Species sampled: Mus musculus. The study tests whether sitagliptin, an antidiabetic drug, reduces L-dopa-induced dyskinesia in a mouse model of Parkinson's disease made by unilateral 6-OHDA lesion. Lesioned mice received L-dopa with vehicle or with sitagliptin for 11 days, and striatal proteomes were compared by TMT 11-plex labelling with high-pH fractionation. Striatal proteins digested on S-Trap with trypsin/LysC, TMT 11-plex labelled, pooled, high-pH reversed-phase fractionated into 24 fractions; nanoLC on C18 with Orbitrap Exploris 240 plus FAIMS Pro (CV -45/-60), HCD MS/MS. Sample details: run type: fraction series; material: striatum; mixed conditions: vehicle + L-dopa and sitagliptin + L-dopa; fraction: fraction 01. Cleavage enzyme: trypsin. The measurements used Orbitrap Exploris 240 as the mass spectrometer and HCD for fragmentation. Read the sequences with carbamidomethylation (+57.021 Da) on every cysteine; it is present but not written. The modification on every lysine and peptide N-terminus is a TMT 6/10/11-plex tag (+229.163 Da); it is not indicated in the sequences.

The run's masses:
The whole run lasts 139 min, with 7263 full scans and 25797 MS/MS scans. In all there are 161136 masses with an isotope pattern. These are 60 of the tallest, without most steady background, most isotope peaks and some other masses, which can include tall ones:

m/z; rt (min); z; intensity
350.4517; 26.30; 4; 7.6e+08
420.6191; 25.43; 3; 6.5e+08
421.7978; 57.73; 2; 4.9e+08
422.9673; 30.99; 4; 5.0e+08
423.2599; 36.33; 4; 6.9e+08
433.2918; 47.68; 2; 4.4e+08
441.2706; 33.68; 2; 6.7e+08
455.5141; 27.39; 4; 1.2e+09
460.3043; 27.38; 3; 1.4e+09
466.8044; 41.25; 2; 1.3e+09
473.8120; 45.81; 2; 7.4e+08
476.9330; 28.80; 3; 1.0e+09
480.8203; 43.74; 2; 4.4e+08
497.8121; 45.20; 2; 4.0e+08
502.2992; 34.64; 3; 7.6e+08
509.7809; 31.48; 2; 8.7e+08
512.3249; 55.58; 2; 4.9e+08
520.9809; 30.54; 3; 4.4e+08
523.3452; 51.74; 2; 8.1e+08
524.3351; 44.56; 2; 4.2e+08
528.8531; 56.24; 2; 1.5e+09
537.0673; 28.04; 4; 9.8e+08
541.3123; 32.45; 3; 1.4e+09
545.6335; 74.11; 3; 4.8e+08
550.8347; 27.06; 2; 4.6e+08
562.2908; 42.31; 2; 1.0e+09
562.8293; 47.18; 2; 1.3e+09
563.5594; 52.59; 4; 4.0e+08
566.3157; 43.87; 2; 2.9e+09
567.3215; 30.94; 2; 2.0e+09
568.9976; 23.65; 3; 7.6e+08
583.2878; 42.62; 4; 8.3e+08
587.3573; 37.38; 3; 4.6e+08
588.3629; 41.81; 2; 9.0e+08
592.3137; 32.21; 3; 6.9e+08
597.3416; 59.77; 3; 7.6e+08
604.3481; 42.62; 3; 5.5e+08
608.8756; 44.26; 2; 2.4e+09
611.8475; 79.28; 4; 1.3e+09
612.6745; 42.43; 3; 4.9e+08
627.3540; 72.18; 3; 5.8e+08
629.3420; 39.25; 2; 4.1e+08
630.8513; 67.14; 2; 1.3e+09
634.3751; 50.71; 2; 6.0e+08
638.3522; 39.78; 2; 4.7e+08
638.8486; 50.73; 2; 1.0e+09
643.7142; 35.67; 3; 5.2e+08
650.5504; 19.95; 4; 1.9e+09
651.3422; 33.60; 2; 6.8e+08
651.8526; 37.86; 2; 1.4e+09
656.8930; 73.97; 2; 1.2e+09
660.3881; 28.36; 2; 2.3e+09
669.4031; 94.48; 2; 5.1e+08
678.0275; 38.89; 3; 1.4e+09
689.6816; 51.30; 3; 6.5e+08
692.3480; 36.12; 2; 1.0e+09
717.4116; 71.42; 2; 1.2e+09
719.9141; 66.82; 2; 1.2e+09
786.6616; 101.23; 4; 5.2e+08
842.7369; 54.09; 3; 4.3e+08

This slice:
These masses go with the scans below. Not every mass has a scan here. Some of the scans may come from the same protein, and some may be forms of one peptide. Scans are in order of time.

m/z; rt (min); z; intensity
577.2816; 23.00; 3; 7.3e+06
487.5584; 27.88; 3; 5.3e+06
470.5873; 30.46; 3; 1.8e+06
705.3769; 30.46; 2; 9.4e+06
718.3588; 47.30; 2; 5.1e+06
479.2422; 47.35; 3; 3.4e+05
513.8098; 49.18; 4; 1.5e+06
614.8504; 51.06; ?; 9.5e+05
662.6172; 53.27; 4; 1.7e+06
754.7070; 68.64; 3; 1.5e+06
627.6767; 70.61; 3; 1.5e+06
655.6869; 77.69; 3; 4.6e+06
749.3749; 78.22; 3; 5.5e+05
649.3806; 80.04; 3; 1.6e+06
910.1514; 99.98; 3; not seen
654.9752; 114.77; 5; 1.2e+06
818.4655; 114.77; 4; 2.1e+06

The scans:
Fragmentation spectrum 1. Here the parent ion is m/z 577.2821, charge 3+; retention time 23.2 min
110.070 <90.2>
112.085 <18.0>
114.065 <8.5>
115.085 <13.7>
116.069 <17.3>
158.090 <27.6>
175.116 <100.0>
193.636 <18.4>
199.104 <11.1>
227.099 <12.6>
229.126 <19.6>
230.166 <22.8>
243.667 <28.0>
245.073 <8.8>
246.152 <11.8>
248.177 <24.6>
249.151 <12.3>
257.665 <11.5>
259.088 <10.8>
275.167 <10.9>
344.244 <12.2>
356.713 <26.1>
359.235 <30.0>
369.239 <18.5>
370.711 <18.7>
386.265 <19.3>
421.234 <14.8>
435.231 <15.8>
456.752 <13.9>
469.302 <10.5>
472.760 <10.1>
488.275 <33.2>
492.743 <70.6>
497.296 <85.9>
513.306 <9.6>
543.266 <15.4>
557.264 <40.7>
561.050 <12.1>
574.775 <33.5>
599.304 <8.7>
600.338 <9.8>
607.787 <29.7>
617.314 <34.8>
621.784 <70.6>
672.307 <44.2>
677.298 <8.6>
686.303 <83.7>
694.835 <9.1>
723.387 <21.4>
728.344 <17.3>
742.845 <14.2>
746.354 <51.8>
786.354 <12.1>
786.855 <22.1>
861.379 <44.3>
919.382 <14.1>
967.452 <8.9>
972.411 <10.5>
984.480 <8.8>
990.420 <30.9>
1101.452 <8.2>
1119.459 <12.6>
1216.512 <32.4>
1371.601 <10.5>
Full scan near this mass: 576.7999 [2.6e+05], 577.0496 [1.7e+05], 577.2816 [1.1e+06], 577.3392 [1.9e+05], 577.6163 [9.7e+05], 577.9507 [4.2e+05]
Possible identities:
1) RQPEEDEEELAR (confidence 99%)
From: AP-3 complex subunit delta-1 (Ap3d1, O54774)
Ions assigned: imm(R-NH3) (112.085); y1-NH3 (158.090); y1 (175.116); b1++ (193.636); internal PE-CO (199.104); internal PE (227.099); y2-NH3 (229.126); whole tag (230.166); internal ED (245.073); y2 (246.152); b2-NH3++ (249.151); b2++ (257.665); internal EE (259.088); y3 (359.235); b4++ (370.711); b1 (386.265); b5++ (435.231); y4 (488.275); b6++ (492.743); b2-NH3 (497.296); b7++ (557.264); y5-H2O (599.304); y5 (617.314); b8++ (621.784); b9-H2O++ (677.298); b9++ (686.303); b4-NH3 (723.387); y6-H2O (728.344); b10++ (742.845); y6 (746.354); y7 (861.379); b6-NH3 (967.452); y8-H2O (972.411); b6 (984.480); y8 (990.420); y9-H2O (1101.452); y9 (1119.459); y10 (1216.512); b9 (1371.601)

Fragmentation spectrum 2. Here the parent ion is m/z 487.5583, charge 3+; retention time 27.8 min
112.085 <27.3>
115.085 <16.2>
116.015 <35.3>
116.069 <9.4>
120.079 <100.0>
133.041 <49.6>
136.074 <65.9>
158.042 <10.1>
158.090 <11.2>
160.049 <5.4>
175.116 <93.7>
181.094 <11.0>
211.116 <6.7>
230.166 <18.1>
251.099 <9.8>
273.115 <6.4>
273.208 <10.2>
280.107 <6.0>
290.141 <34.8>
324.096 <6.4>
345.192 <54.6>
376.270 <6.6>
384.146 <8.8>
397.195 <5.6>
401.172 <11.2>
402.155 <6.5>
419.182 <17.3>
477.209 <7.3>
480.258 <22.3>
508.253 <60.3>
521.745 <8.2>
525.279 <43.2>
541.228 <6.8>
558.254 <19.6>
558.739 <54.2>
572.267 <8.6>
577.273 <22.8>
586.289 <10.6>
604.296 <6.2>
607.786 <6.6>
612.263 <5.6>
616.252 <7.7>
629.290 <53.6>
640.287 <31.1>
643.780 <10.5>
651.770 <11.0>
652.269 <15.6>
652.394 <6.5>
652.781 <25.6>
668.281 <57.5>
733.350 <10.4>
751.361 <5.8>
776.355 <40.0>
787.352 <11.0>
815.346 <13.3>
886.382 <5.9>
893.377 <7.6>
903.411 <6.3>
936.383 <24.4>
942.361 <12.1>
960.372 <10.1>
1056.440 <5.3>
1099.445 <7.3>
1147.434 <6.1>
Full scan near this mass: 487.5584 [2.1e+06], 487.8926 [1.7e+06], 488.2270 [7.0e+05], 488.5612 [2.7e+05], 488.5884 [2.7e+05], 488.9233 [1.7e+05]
Possible identities:
1) DYCFAREDR (confidence 99%)
From: Protein unc-13 homolog A (Unc13a, Q4KUS2) (or a close relative)
Ions assigned: imm(R-NH3) (112.085); imm(F) (120.079); imm(C(cam)) (133.041); imm(Y) (136.074); y1-NH3 (158.090); y1 (175.116); whole tag (230.166); y2-NH3 (273.115); y2 (290.141); internal YC (324.096); b1 (345.192); y6++ (397.195); y3-H2O (401.172); y3-NH3 (402.155); y3 (419.182); y7++ (477.209); a2 (480.258); b2 (508.253); b6++ (521.745); y4-NH3 (558.254); y8++ (558.739); y5-NH3 (629.290); a3 (640.287); b8++ (643.780); b3 (668.281); y6-NH3 (776.355); a4 (787.352); b4 (815.346); b5 (886.382); y7-NH3 (936.383); y8-NH3 (1099.445)

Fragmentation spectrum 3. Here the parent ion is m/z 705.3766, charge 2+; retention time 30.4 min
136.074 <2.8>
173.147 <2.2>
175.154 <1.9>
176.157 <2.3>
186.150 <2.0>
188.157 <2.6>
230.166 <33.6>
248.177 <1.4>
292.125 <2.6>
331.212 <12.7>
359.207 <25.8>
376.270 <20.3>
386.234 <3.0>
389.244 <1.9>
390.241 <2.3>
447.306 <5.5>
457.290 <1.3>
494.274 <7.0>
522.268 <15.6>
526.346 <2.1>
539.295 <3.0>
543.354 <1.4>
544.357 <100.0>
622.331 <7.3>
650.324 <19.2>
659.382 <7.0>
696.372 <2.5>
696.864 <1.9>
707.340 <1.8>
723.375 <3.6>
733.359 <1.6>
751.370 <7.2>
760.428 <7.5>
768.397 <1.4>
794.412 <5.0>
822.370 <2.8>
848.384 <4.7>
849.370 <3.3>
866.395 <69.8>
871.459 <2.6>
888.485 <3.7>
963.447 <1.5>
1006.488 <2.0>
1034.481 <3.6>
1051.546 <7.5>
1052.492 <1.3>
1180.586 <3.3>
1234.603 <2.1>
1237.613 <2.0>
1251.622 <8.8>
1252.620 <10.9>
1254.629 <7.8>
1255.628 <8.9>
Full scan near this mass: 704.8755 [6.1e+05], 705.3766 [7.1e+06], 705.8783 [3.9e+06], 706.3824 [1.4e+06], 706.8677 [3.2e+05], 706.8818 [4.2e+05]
Possible identities:
1) EYQTDPAK (confidence 99%)
From: Protein unc-13 homolog A (Unc13a, Q4KUS2)
Ions assigned: imm(Y) (136.074); whole tag (230.166); internal YQ (292.125); a1 (331.212); b1 (359.207); y1 (376.270); y2 (447.306); a2 (494.274); b2 (522.268); y3-H2O (526.346); y3 (544.357); a3 (622.331); b3 (650.324); y4 (659.382); prec-H2O++ (696.372); prec-NH3++ (696.864); a4 (723.375); b4-H2O (733.359); b4 (751.370); y5 (760.428); b5-H2O (848.384); b5-NH3 (849.370); b5 (866.395); y6-NH3 (871.459); y6 (888.485); b6 (963.447); a7 (1006.488); b7 (1034.481); y7 (1051.546)

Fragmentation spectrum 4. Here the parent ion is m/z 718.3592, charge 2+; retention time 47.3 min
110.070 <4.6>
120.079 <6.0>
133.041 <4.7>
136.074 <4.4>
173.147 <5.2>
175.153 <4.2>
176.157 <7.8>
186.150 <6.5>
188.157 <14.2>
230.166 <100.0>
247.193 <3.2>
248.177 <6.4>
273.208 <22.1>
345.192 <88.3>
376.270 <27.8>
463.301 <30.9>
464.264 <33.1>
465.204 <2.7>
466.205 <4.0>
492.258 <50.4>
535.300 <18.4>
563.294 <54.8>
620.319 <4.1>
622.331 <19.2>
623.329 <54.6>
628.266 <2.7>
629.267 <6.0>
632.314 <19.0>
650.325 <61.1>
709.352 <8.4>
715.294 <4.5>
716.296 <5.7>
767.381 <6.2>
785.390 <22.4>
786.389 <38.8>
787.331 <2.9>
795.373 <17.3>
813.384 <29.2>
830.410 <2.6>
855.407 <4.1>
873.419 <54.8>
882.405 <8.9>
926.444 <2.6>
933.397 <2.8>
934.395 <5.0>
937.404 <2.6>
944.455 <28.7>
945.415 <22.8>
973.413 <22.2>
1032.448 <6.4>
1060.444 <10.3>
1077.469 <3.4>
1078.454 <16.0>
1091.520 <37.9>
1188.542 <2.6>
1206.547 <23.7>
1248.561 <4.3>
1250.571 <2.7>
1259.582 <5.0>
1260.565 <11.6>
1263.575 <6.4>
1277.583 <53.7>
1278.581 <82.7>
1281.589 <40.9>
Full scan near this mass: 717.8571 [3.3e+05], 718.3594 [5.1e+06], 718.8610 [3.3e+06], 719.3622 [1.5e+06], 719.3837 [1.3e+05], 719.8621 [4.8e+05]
Possible identities:
1) DFASYCSK (confidence 99%)
From: Protein unc-13 homolog A (Unc13a, Q4KUS2)
Ions assigned: imm(F) (120.079); imm(C(cam)) (133.041); imm(Y) (136.074); whole tag (230.166); b1 (345.192); y1 (376.270); y2 (463.301); a2 (464.264); b2 (492.258); a3 (535.300); b3 (563.294); a4 (622.331); y3 (623.329); b4-H2O (632.314); b4 (650.325); prec-H2O++ (709.352); a5 (785.390); y4 (786.389); b5-H2O (795.373); b5 (813.384); y5-H2O (855.407); y5 (873.419); y6-H2O (926.444); y6 (944.455); a6 (945.415); b6 (973.413); a7 (1032.448); b7 (1060.444); y7 (1091.520)

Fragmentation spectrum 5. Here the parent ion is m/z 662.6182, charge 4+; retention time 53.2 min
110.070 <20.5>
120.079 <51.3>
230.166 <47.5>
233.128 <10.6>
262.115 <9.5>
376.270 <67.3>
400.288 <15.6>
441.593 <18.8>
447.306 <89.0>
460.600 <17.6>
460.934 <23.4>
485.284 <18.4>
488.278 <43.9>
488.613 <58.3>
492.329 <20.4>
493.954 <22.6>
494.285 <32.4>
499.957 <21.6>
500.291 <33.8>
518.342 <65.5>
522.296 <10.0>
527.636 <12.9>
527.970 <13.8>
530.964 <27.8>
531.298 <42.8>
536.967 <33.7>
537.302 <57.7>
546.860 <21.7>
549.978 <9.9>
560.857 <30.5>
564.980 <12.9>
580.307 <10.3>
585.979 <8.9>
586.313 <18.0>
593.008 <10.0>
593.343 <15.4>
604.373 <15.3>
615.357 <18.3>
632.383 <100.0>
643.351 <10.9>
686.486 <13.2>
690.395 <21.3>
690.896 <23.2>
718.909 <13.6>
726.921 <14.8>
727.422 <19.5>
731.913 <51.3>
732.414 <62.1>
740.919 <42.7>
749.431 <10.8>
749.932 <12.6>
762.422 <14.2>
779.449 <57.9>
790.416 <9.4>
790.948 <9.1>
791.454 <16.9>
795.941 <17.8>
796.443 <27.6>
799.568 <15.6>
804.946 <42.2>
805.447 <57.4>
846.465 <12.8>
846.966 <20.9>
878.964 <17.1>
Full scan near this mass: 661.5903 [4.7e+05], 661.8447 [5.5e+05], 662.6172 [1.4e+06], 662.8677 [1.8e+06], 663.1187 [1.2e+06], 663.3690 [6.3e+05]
Possible identities:
1) VKLPSHSDGTQM[Oxidation]IFNAAK (confidence 99%)
From: Protein unc-13 homolog A (Unc13a, Q4KUS2)
Ions assigned: imm(H) (110.070); imm(F) (120.079); whole tag (230.166); internal FN (262.115); y1 (376.270); b3++ (400.288); b8+++ (441.593); y2 (447.306); b9+++ (460.600); b9+++ iso1 (460.934); b5++ (492.329); b10+++ (494.285); y3 (518.342); b11+++ (536.967); b11+++ iso1 (537.302); b6++ (560.857); b12+++ (585.979); b12+++ iso1 (586.313); b7++ (604.373); y4-NH3 (615.357); y4 (632.383); b2 (686.486); b9++ (690.395); b9++ iso1 (690.896); b10-H2O++ (731.913); b10-H2O++ iso1 (732.414); b10++ (740.919); y5-NH3 (762.422); y5 (779.449); b11-H2O++ (795.941); b11-H2O++ iso1 (796.443); b3 (799.568); b11++ (804.946); b11++ iso1 (805.447)

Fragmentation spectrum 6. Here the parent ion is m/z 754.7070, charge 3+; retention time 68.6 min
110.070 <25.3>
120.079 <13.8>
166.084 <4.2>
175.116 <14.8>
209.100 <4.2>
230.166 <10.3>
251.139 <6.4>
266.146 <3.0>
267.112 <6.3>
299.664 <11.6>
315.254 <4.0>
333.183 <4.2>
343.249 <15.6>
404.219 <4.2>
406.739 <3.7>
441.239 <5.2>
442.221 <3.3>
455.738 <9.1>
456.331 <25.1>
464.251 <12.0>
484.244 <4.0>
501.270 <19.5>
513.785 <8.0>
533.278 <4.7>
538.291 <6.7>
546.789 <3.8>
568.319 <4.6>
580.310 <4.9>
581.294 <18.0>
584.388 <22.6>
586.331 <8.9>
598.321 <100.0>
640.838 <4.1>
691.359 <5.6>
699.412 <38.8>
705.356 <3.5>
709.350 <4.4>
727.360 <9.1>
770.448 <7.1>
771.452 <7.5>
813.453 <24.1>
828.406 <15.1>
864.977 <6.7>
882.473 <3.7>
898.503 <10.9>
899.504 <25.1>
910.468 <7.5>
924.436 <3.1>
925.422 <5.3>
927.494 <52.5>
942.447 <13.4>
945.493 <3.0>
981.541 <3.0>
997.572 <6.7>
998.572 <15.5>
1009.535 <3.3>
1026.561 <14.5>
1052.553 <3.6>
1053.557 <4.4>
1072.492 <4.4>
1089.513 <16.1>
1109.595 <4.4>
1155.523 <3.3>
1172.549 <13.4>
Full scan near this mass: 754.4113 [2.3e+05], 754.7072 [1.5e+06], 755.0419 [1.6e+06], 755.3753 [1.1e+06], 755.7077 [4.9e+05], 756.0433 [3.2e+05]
Possible identities:
1) LLQDNNVM[Oxidation]FNTEPPAGTR (confidence 99%)
From: E3 ubiquitin-protein ligase RNF31 (Rnf31, Q924T7)
Ions assigned: imm(F) (120.079); y1 (175.116); whole tag (230.166); y5++ (251.139); internal PPA (266.146); y6++ (299.664); a1 (315.254); y3 (333.183); b1 (343.249); y4 (404.219); b2 (456.331); y5-NH3 (484.244); y5 (501.270); y6-H2O (580.310); y6-NH3 (581.294); b3 (584.388); y6 (598.321); b4 (699.412); y7-H2O (709.350); y7 (727.360); b5 (813.453); y8 (828.406); a6 (899.504); b6-NH3 (910.468); y9-H2O (924.436); y9-NH3 (925.422); b6 (927.494); y9 (942.447); a7 (998.572); b7-NH3 (1009.535); b7 (1026.561); y10-NH3 (1072.492); y10 (1089.513); b8-CH4SO (1109.595); y11-CH4SO (1172.549)

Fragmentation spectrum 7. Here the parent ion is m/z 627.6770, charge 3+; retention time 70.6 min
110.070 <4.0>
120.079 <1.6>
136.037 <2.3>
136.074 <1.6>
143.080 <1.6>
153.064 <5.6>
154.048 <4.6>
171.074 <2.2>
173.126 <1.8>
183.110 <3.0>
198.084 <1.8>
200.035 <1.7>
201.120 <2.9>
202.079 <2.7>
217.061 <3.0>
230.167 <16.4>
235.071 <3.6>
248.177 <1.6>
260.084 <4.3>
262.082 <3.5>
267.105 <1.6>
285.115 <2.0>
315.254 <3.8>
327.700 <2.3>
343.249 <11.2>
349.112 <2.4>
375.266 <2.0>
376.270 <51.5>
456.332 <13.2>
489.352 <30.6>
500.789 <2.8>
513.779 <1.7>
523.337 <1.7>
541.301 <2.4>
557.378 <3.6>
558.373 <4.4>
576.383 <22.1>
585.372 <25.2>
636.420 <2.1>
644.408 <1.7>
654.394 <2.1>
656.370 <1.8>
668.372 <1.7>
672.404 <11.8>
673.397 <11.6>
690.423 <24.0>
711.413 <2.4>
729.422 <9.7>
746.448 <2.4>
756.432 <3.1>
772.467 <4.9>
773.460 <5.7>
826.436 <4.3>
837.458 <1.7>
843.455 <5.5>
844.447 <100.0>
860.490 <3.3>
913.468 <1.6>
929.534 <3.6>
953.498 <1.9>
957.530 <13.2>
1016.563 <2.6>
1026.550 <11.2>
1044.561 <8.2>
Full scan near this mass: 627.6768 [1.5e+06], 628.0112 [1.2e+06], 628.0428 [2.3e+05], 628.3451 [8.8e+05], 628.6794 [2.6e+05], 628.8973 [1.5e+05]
Possible identities:
1) LLESGDLSM[Oxidation]NSIK (confidence 99%)
From: AP-3 complex subunit delta-1 (Ap3d1, O54774)
Ions assigned: internal LS-CO (173.126); internal LS-H2O (183.110); internal LS (201.120); internal NS (202.079); internal SM[Oxidation]-H2O (217.061); whole tag (230.167); internal SM[Oxidation] (235.071); internal SGD (260.084); internal M[Oxidation]N (262.082); a1 (315.254); b1 (343.249); internal SM[Oxidation]N (349.112); y1 (376.270); b2 (456.332); y2 (489.352); a3 (557.378); y3-H2O (558.373); y3 (576.383); b3 (585.372); a4 (644.408); b4-H2O (654.394); b4 (672.404); y4-NH3 (673.397); y4 (690.423); b5-H2O (711.413); b5 (729.422); y5-CH4SO (773.460); b6-H2O (826.436); y5 (837.458); b6 (844.447); y6-CH4SO (860.490); a7 (929.534); b7 (957.530); a8 (1016.563); b8-H2O (1026.550); b8 (1044.561)

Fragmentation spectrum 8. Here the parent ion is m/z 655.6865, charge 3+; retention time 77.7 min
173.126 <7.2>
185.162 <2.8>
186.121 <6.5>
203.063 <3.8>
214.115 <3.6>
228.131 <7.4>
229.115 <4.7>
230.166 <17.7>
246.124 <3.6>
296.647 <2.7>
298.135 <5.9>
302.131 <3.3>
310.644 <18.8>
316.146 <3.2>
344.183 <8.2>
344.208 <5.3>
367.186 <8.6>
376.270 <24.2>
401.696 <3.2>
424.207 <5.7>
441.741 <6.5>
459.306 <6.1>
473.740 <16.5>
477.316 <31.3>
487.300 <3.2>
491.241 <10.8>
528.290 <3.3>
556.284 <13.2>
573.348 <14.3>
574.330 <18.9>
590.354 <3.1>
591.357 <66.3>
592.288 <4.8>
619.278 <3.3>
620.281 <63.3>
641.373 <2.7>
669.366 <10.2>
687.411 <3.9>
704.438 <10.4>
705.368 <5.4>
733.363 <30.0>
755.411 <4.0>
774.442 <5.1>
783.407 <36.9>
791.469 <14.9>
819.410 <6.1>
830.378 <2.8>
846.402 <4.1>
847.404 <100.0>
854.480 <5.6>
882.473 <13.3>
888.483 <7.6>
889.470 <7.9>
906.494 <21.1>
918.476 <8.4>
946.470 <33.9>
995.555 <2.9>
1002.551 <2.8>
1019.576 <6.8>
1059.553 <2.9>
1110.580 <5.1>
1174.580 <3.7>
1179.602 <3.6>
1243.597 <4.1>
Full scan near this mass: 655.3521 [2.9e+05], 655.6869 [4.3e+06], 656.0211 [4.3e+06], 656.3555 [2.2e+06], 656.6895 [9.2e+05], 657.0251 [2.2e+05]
Possible identities:
1) NM[Oxidation]ELNVLDSLNTK (confidence 99%)
From: AP-3 complex subunit delta-1 (Ap3d1, O54774)
Ions assigned: internal NV-CO (186.121); internal DS (203.063); internal NV (214.115); internal LN (228.131); internal LD (229.115); whole tag (230.166); internal LDS-H2O (298.135); internal LDS (316.146); b1 (344.208); y1 (376.270); y2-H2O (459.306); y2 (477.316); b2 (491.241); b3-CH4SO (556.284); y3-H2O (573.348); y3-NH3 (574.330); y3 (591.357); a3 (592.288); b3 (620.281); b4-CH4SO (669.366); y4-NH3 (687.411); y4 (704.438); a4 (705.368); b4 (733.363); y5-NH3 (774.442); b5-CH4SO (783.407); y5 (791.469); a5 (819.410); b5-NH3 (830.378); b5 (847.404); b6-CH4SO (882.473); y6-H2O (888.483); y6-NH3 (889.470); y6 (906.494); a6 (918.476); b6 (946.470); b7-CH4SO (995.555); y7-NH3 (1002.551); y7 (1019.576); b7 (1059.553); b8-CH4SO (1110.580); b8 (1174.580); b9-H2O (1243.597)

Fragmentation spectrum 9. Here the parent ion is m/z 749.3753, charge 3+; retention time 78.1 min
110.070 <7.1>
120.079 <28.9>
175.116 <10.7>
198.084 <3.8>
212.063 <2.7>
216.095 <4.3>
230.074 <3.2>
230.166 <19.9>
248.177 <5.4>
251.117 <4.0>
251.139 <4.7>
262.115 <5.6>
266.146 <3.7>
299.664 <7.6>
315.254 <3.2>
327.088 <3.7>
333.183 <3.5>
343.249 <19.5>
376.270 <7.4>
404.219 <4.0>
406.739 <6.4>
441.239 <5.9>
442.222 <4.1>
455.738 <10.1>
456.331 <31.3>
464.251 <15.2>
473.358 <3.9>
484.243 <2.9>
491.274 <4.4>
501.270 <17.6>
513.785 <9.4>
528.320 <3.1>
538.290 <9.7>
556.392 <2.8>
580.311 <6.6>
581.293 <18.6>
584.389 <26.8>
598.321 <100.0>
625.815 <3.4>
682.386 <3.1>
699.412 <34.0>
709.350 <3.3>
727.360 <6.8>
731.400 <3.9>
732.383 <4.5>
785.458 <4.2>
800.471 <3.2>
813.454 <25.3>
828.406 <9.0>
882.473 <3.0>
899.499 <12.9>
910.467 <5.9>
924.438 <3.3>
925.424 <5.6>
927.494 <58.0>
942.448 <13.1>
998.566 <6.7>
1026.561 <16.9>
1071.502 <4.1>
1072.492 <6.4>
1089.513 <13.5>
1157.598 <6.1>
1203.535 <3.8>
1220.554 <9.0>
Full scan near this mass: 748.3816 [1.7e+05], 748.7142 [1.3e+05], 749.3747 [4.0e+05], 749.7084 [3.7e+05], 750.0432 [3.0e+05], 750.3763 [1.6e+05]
Compared with scan 6, this peptide measures about 16.00 Da lighter. The peaks in common include that scan's y5, y5++, y6, y6++, y7, y8, y9 and y10.
Possible identities:
1) LLQDNNVMFNTEPPAGTR (confidence 99%)
From: E3 ubiquitin-protein ligase RNF31 (Rnf31, Q924T7)
Ions assigned: imm(F) (120.079); y1 (175.116); internal NT-H2O (198.084); internal NT (216.095); internal DN (230.074); whole tag (230.166); y5++ (251.139); internal FN (262.115); internal PPA (266.146); y6++ (299.664); a1 (315.254); y3 (333.183); b1 (343.249); y4 (404.219); b2 (456.331); y5-NH3 (484.243); y5 (501.270); a3 (556.392); y6-H2O (580.311); y6-NH3 (581.293); b3 (584.389); y6 (598.321); b4-NH3 (682.386); b4 (699.412); y7-H2O (709.350); y7 (727.360); a5 (785.458); b5 (813.454); y8 (828.406); a6 (899.499); b6-NH3 (910.467); y9-H2O (924.438); y9-NH3 (925.424); b6 (927.494); y9 (942.448); a7 (998.566); b7 (1026.561); y10-H2O (1071.502); y10-NH3 (1072.492); y10 (1089.513); b8 (1157.598); y11-NH3 (1203.535); y11 (1220.554)

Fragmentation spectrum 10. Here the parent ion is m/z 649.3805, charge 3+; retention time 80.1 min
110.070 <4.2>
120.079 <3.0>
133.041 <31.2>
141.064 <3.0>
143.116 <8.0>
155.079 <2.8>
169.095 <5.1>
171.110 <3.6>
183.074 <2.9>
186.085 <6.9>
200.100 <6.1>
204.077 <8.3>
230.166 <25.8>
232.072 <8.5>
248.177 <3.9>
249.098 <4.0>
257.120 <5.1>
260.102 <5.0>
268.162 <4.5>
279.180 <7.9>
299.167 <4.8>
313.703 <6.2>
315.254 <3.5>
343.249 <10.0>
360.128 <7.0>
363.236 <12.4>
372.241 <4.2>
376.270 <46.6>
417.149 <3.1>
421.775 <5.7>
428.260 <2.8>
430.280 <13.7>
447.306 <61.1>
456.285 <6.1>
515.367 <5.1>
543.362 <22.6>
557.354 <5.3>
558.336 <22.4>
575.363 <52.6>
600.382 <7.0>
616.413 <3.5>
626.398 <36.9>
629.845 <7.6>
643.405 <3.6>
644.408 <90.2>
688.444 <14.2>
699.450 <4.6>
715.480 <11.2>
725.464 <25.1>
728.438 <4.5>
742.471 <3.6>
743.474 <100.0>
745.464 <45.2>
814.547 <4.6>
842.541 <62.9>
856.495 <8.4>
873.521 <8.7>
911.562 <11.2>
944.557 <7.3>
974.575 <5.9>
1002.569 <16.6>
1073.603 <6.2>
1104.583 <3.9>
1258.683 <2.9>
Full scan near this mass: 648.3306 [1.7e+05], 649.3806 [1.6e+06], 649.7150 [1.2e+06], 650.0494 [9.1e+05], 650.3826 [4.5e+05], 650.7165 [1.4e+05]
Possible identities:
1) ISITVVCAQGLQAK (confidence 99%)
From: Protein unc-13 homolog A (Unc13a, Q4KUS2)
Ions assigned: imm(C(cam)) (133.041); internal GL-CO (143.116); internal GL (171.110); internal QG (186.085); internal AQ (200.100); internal CA-CO (204.077); whole tag (230.166); internal CA (232.072); internal AQG (257.120); internal VC (260.102); internal QGL (299.167); a1 (315.254); b1 (343.249); internal CAQ (360.128); y1 (376.270); internal CAQG (417.149); b2 (430.280); y2 (447.306); a3 (515.367); b3 (543.362); y3-H2O (557.354); y3-NH3 (558.336); y3 (575.363); a4 (616.413); b4-H2O (626.398); b4 (644.408); y4 (688.444); a5 (715.480); b5-H2O (725.464); y5-NH3 (728.438); b5 (743.474); y5 (745.464); a6 (814.547); b6 (842.541); y6-NH3 (856.495); y6 (873.521); y7 (944.557); a7 (974.575); b7 (1002.569); b8 (1073.603); y8 (1104.583); b10 (1258.683)

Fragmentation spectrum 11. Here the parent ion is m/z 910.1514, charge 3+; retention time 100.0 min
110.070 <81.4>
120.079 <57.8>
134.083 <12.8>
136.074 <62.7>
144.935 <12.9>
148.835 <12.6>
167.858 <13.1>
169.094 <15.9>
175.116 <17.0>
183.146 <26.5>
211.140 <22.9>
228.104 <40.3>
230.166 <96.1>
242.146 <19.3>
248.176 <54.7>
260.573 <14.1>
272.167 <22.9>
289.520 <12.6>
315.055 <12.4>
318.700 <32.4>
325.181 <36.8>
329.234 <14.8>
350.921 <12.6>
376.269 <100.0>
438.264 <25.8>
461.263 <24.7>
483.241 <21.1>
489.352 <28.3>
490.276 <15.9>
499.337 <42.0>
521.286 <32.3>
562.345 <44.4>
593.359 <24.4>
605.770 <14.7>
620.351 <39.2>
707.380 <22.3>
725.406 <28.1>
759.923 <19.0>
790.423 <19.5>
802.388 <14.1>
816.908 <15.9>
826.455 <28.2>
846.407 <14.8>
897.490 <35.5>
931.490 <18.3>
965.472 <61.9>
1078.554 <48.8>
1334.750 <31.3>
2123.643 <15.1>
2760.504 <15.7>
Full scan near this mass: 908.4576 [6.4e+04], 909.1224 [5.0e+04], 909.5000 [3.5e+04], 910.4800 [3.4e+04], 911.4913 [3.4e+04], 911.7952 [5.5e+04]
Possible identities:
1) YQVSSNGIQSTPLNLATYWK (confidence 99%)
From: F-BAR domain only protein 2 (Fcho2, Q3UQN2)
Ions assigned: imm(Y) (136.074); whole tag (230.166); internal PLN (325.181); y1 (376.269); internal PLNL (438.264); b2 (521.286); y2 (562.345); b3 (620.351); b4 (707.380); y3 (725.406); y4 (826.455); y5 (897.490); b7 (965.472); b8 (1078.554); y9 (1334.750)

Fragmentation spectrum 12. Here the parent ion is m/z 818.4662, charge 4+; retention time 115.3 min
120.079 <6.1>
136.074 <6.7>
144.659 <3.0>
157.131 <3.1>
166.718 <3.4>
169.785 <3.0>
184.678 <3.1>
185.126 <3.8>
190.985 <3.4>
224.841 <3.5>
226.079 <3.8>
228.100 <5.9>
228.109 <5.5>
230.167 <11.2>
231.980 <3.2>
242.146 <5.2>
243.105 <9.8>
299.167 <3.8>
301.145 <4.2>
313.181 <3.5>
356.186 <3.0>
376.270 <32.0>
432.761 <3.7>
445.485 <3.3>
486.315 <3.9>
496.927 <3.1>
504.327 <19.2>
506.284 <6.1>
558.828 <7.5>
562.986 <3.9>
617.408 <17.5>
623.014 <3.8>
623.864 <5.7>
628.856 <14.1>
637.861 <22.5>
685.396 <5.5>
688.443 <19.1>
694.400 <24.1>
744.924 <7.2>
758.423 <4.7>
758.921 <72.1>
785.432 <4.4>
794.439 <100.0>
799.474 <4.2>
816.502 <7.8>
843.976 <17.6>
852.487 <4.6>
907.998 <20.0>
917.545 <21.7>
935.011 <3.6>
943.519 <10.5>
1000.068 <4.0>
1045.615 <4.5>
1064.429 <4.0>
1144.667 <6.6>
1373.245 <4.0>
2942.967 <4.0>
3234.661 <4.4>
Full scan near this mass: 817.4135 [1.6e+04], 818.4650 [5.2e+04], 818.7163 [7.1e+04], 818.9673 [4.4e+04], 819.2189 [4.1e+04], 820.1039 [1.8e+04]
Possible identities:
1) TKEEVAGTLEAVQAIQNITQALQK (confidence 99%)
From: F-BAR domain only protein 2 (Fcho2, Q3UQN2)
Ions assigned: internal AI-CO (157.131); internal AI (185.126); whole tag (230.167); internal IQ (242.146); internal QN (243.105); internal AVQ (299.167); internal TQA (301.145); internal QAI (313.181); internal IQN (356.186); y1 (376.270); y2-H2O (486.315); y2 (504.327); b6++ (558.828); y3 (617.408); b8-H2O++ (628.856); b8++ (637.861); b9-H2O++ (685.396); y4 (688.443); b9++ (694.400); b10++ (758.921); b11-H2O++ (785.432); b11++ (794.439); y5-NH3 (799.474); y5 (816.502); b12++ (843.976); b13++ (907.998); y6 (917.545); b14-NH3++ (935.011); b14++ (943.519); b15++ (1000.068); b5 (1045.615); y8 (1144.667)

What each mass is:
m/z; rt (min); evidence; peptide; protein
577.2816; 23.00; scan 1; RQPEEDEEELAR; Ap3d1
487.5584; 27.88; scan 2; DYCFAREDR; Unc13a (or a close relative)
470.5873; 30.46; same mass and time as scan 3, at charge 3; EYQTDPAK; Unc13a
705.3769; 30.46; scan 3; EYQTDPAK; Unc13a
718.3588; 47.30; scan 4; DFASYCSK; Unc13a
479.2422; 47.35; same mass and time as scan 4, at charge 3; DFASYCSK; Unc13a
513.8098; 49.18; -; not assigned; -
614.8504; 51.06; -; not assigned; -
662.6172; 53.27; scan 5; VKLPSHSDGTQM[Oxidation]IFNAAK; Unc13a
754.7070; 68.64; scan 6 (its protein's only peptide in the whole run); LLQDNNVM[Oxidation]FNTEPPAGTR; Rnf31 (rests on one peptide)
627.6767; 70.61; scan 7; LLESGDLSM[Oxidation]NSIK; Ap3d1
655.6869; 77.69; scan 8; NM[Oxidation]ELNVLDSLNTK; Ap3d1
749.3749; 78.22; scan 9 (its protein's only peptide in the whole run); LLQDNNVMFNTEPPAGTR; Rnf31 (rests on one peptide)
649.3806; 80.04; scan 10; ISITVVCAQGLQAK; Unc13a
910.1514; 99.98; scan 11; YQVSSNGIQSTPLNLATYWK; Fcho2
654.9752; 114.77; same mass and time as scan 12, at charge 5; TKEEVAGTLEAVQAIQNITQALQK; Fcho2
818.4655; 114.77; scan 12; TKEEVAGTLEAVQAIQNITQALQK; Fcho2

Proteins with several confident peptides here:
- Scans 1, 7 and 8: 3 peptides of AP-3 complex subunit delta-1 (Ap3d1, O54774). These scans cover residues 656-667, 1009-1021 and 1107-1119 of its 1199 residues.
- Scans 2, 3, 4, 5 and 10: 5 peptides of Protein unc-13 homolog A (Unc13a, Q4KUS2). These scans cover residues 687-700, 1031-1038, 1248-1255, 1426-1443 and 1632-1640 of its 1712 residues. 1 of the peptides could also come from a close relative.
- Scans 11 and 12: 2 peptides of F-BAR domain only protein 2 (Fcho2, Q3UQN2). These scans cover residues 115-138 and 658-677 of its 809 residues.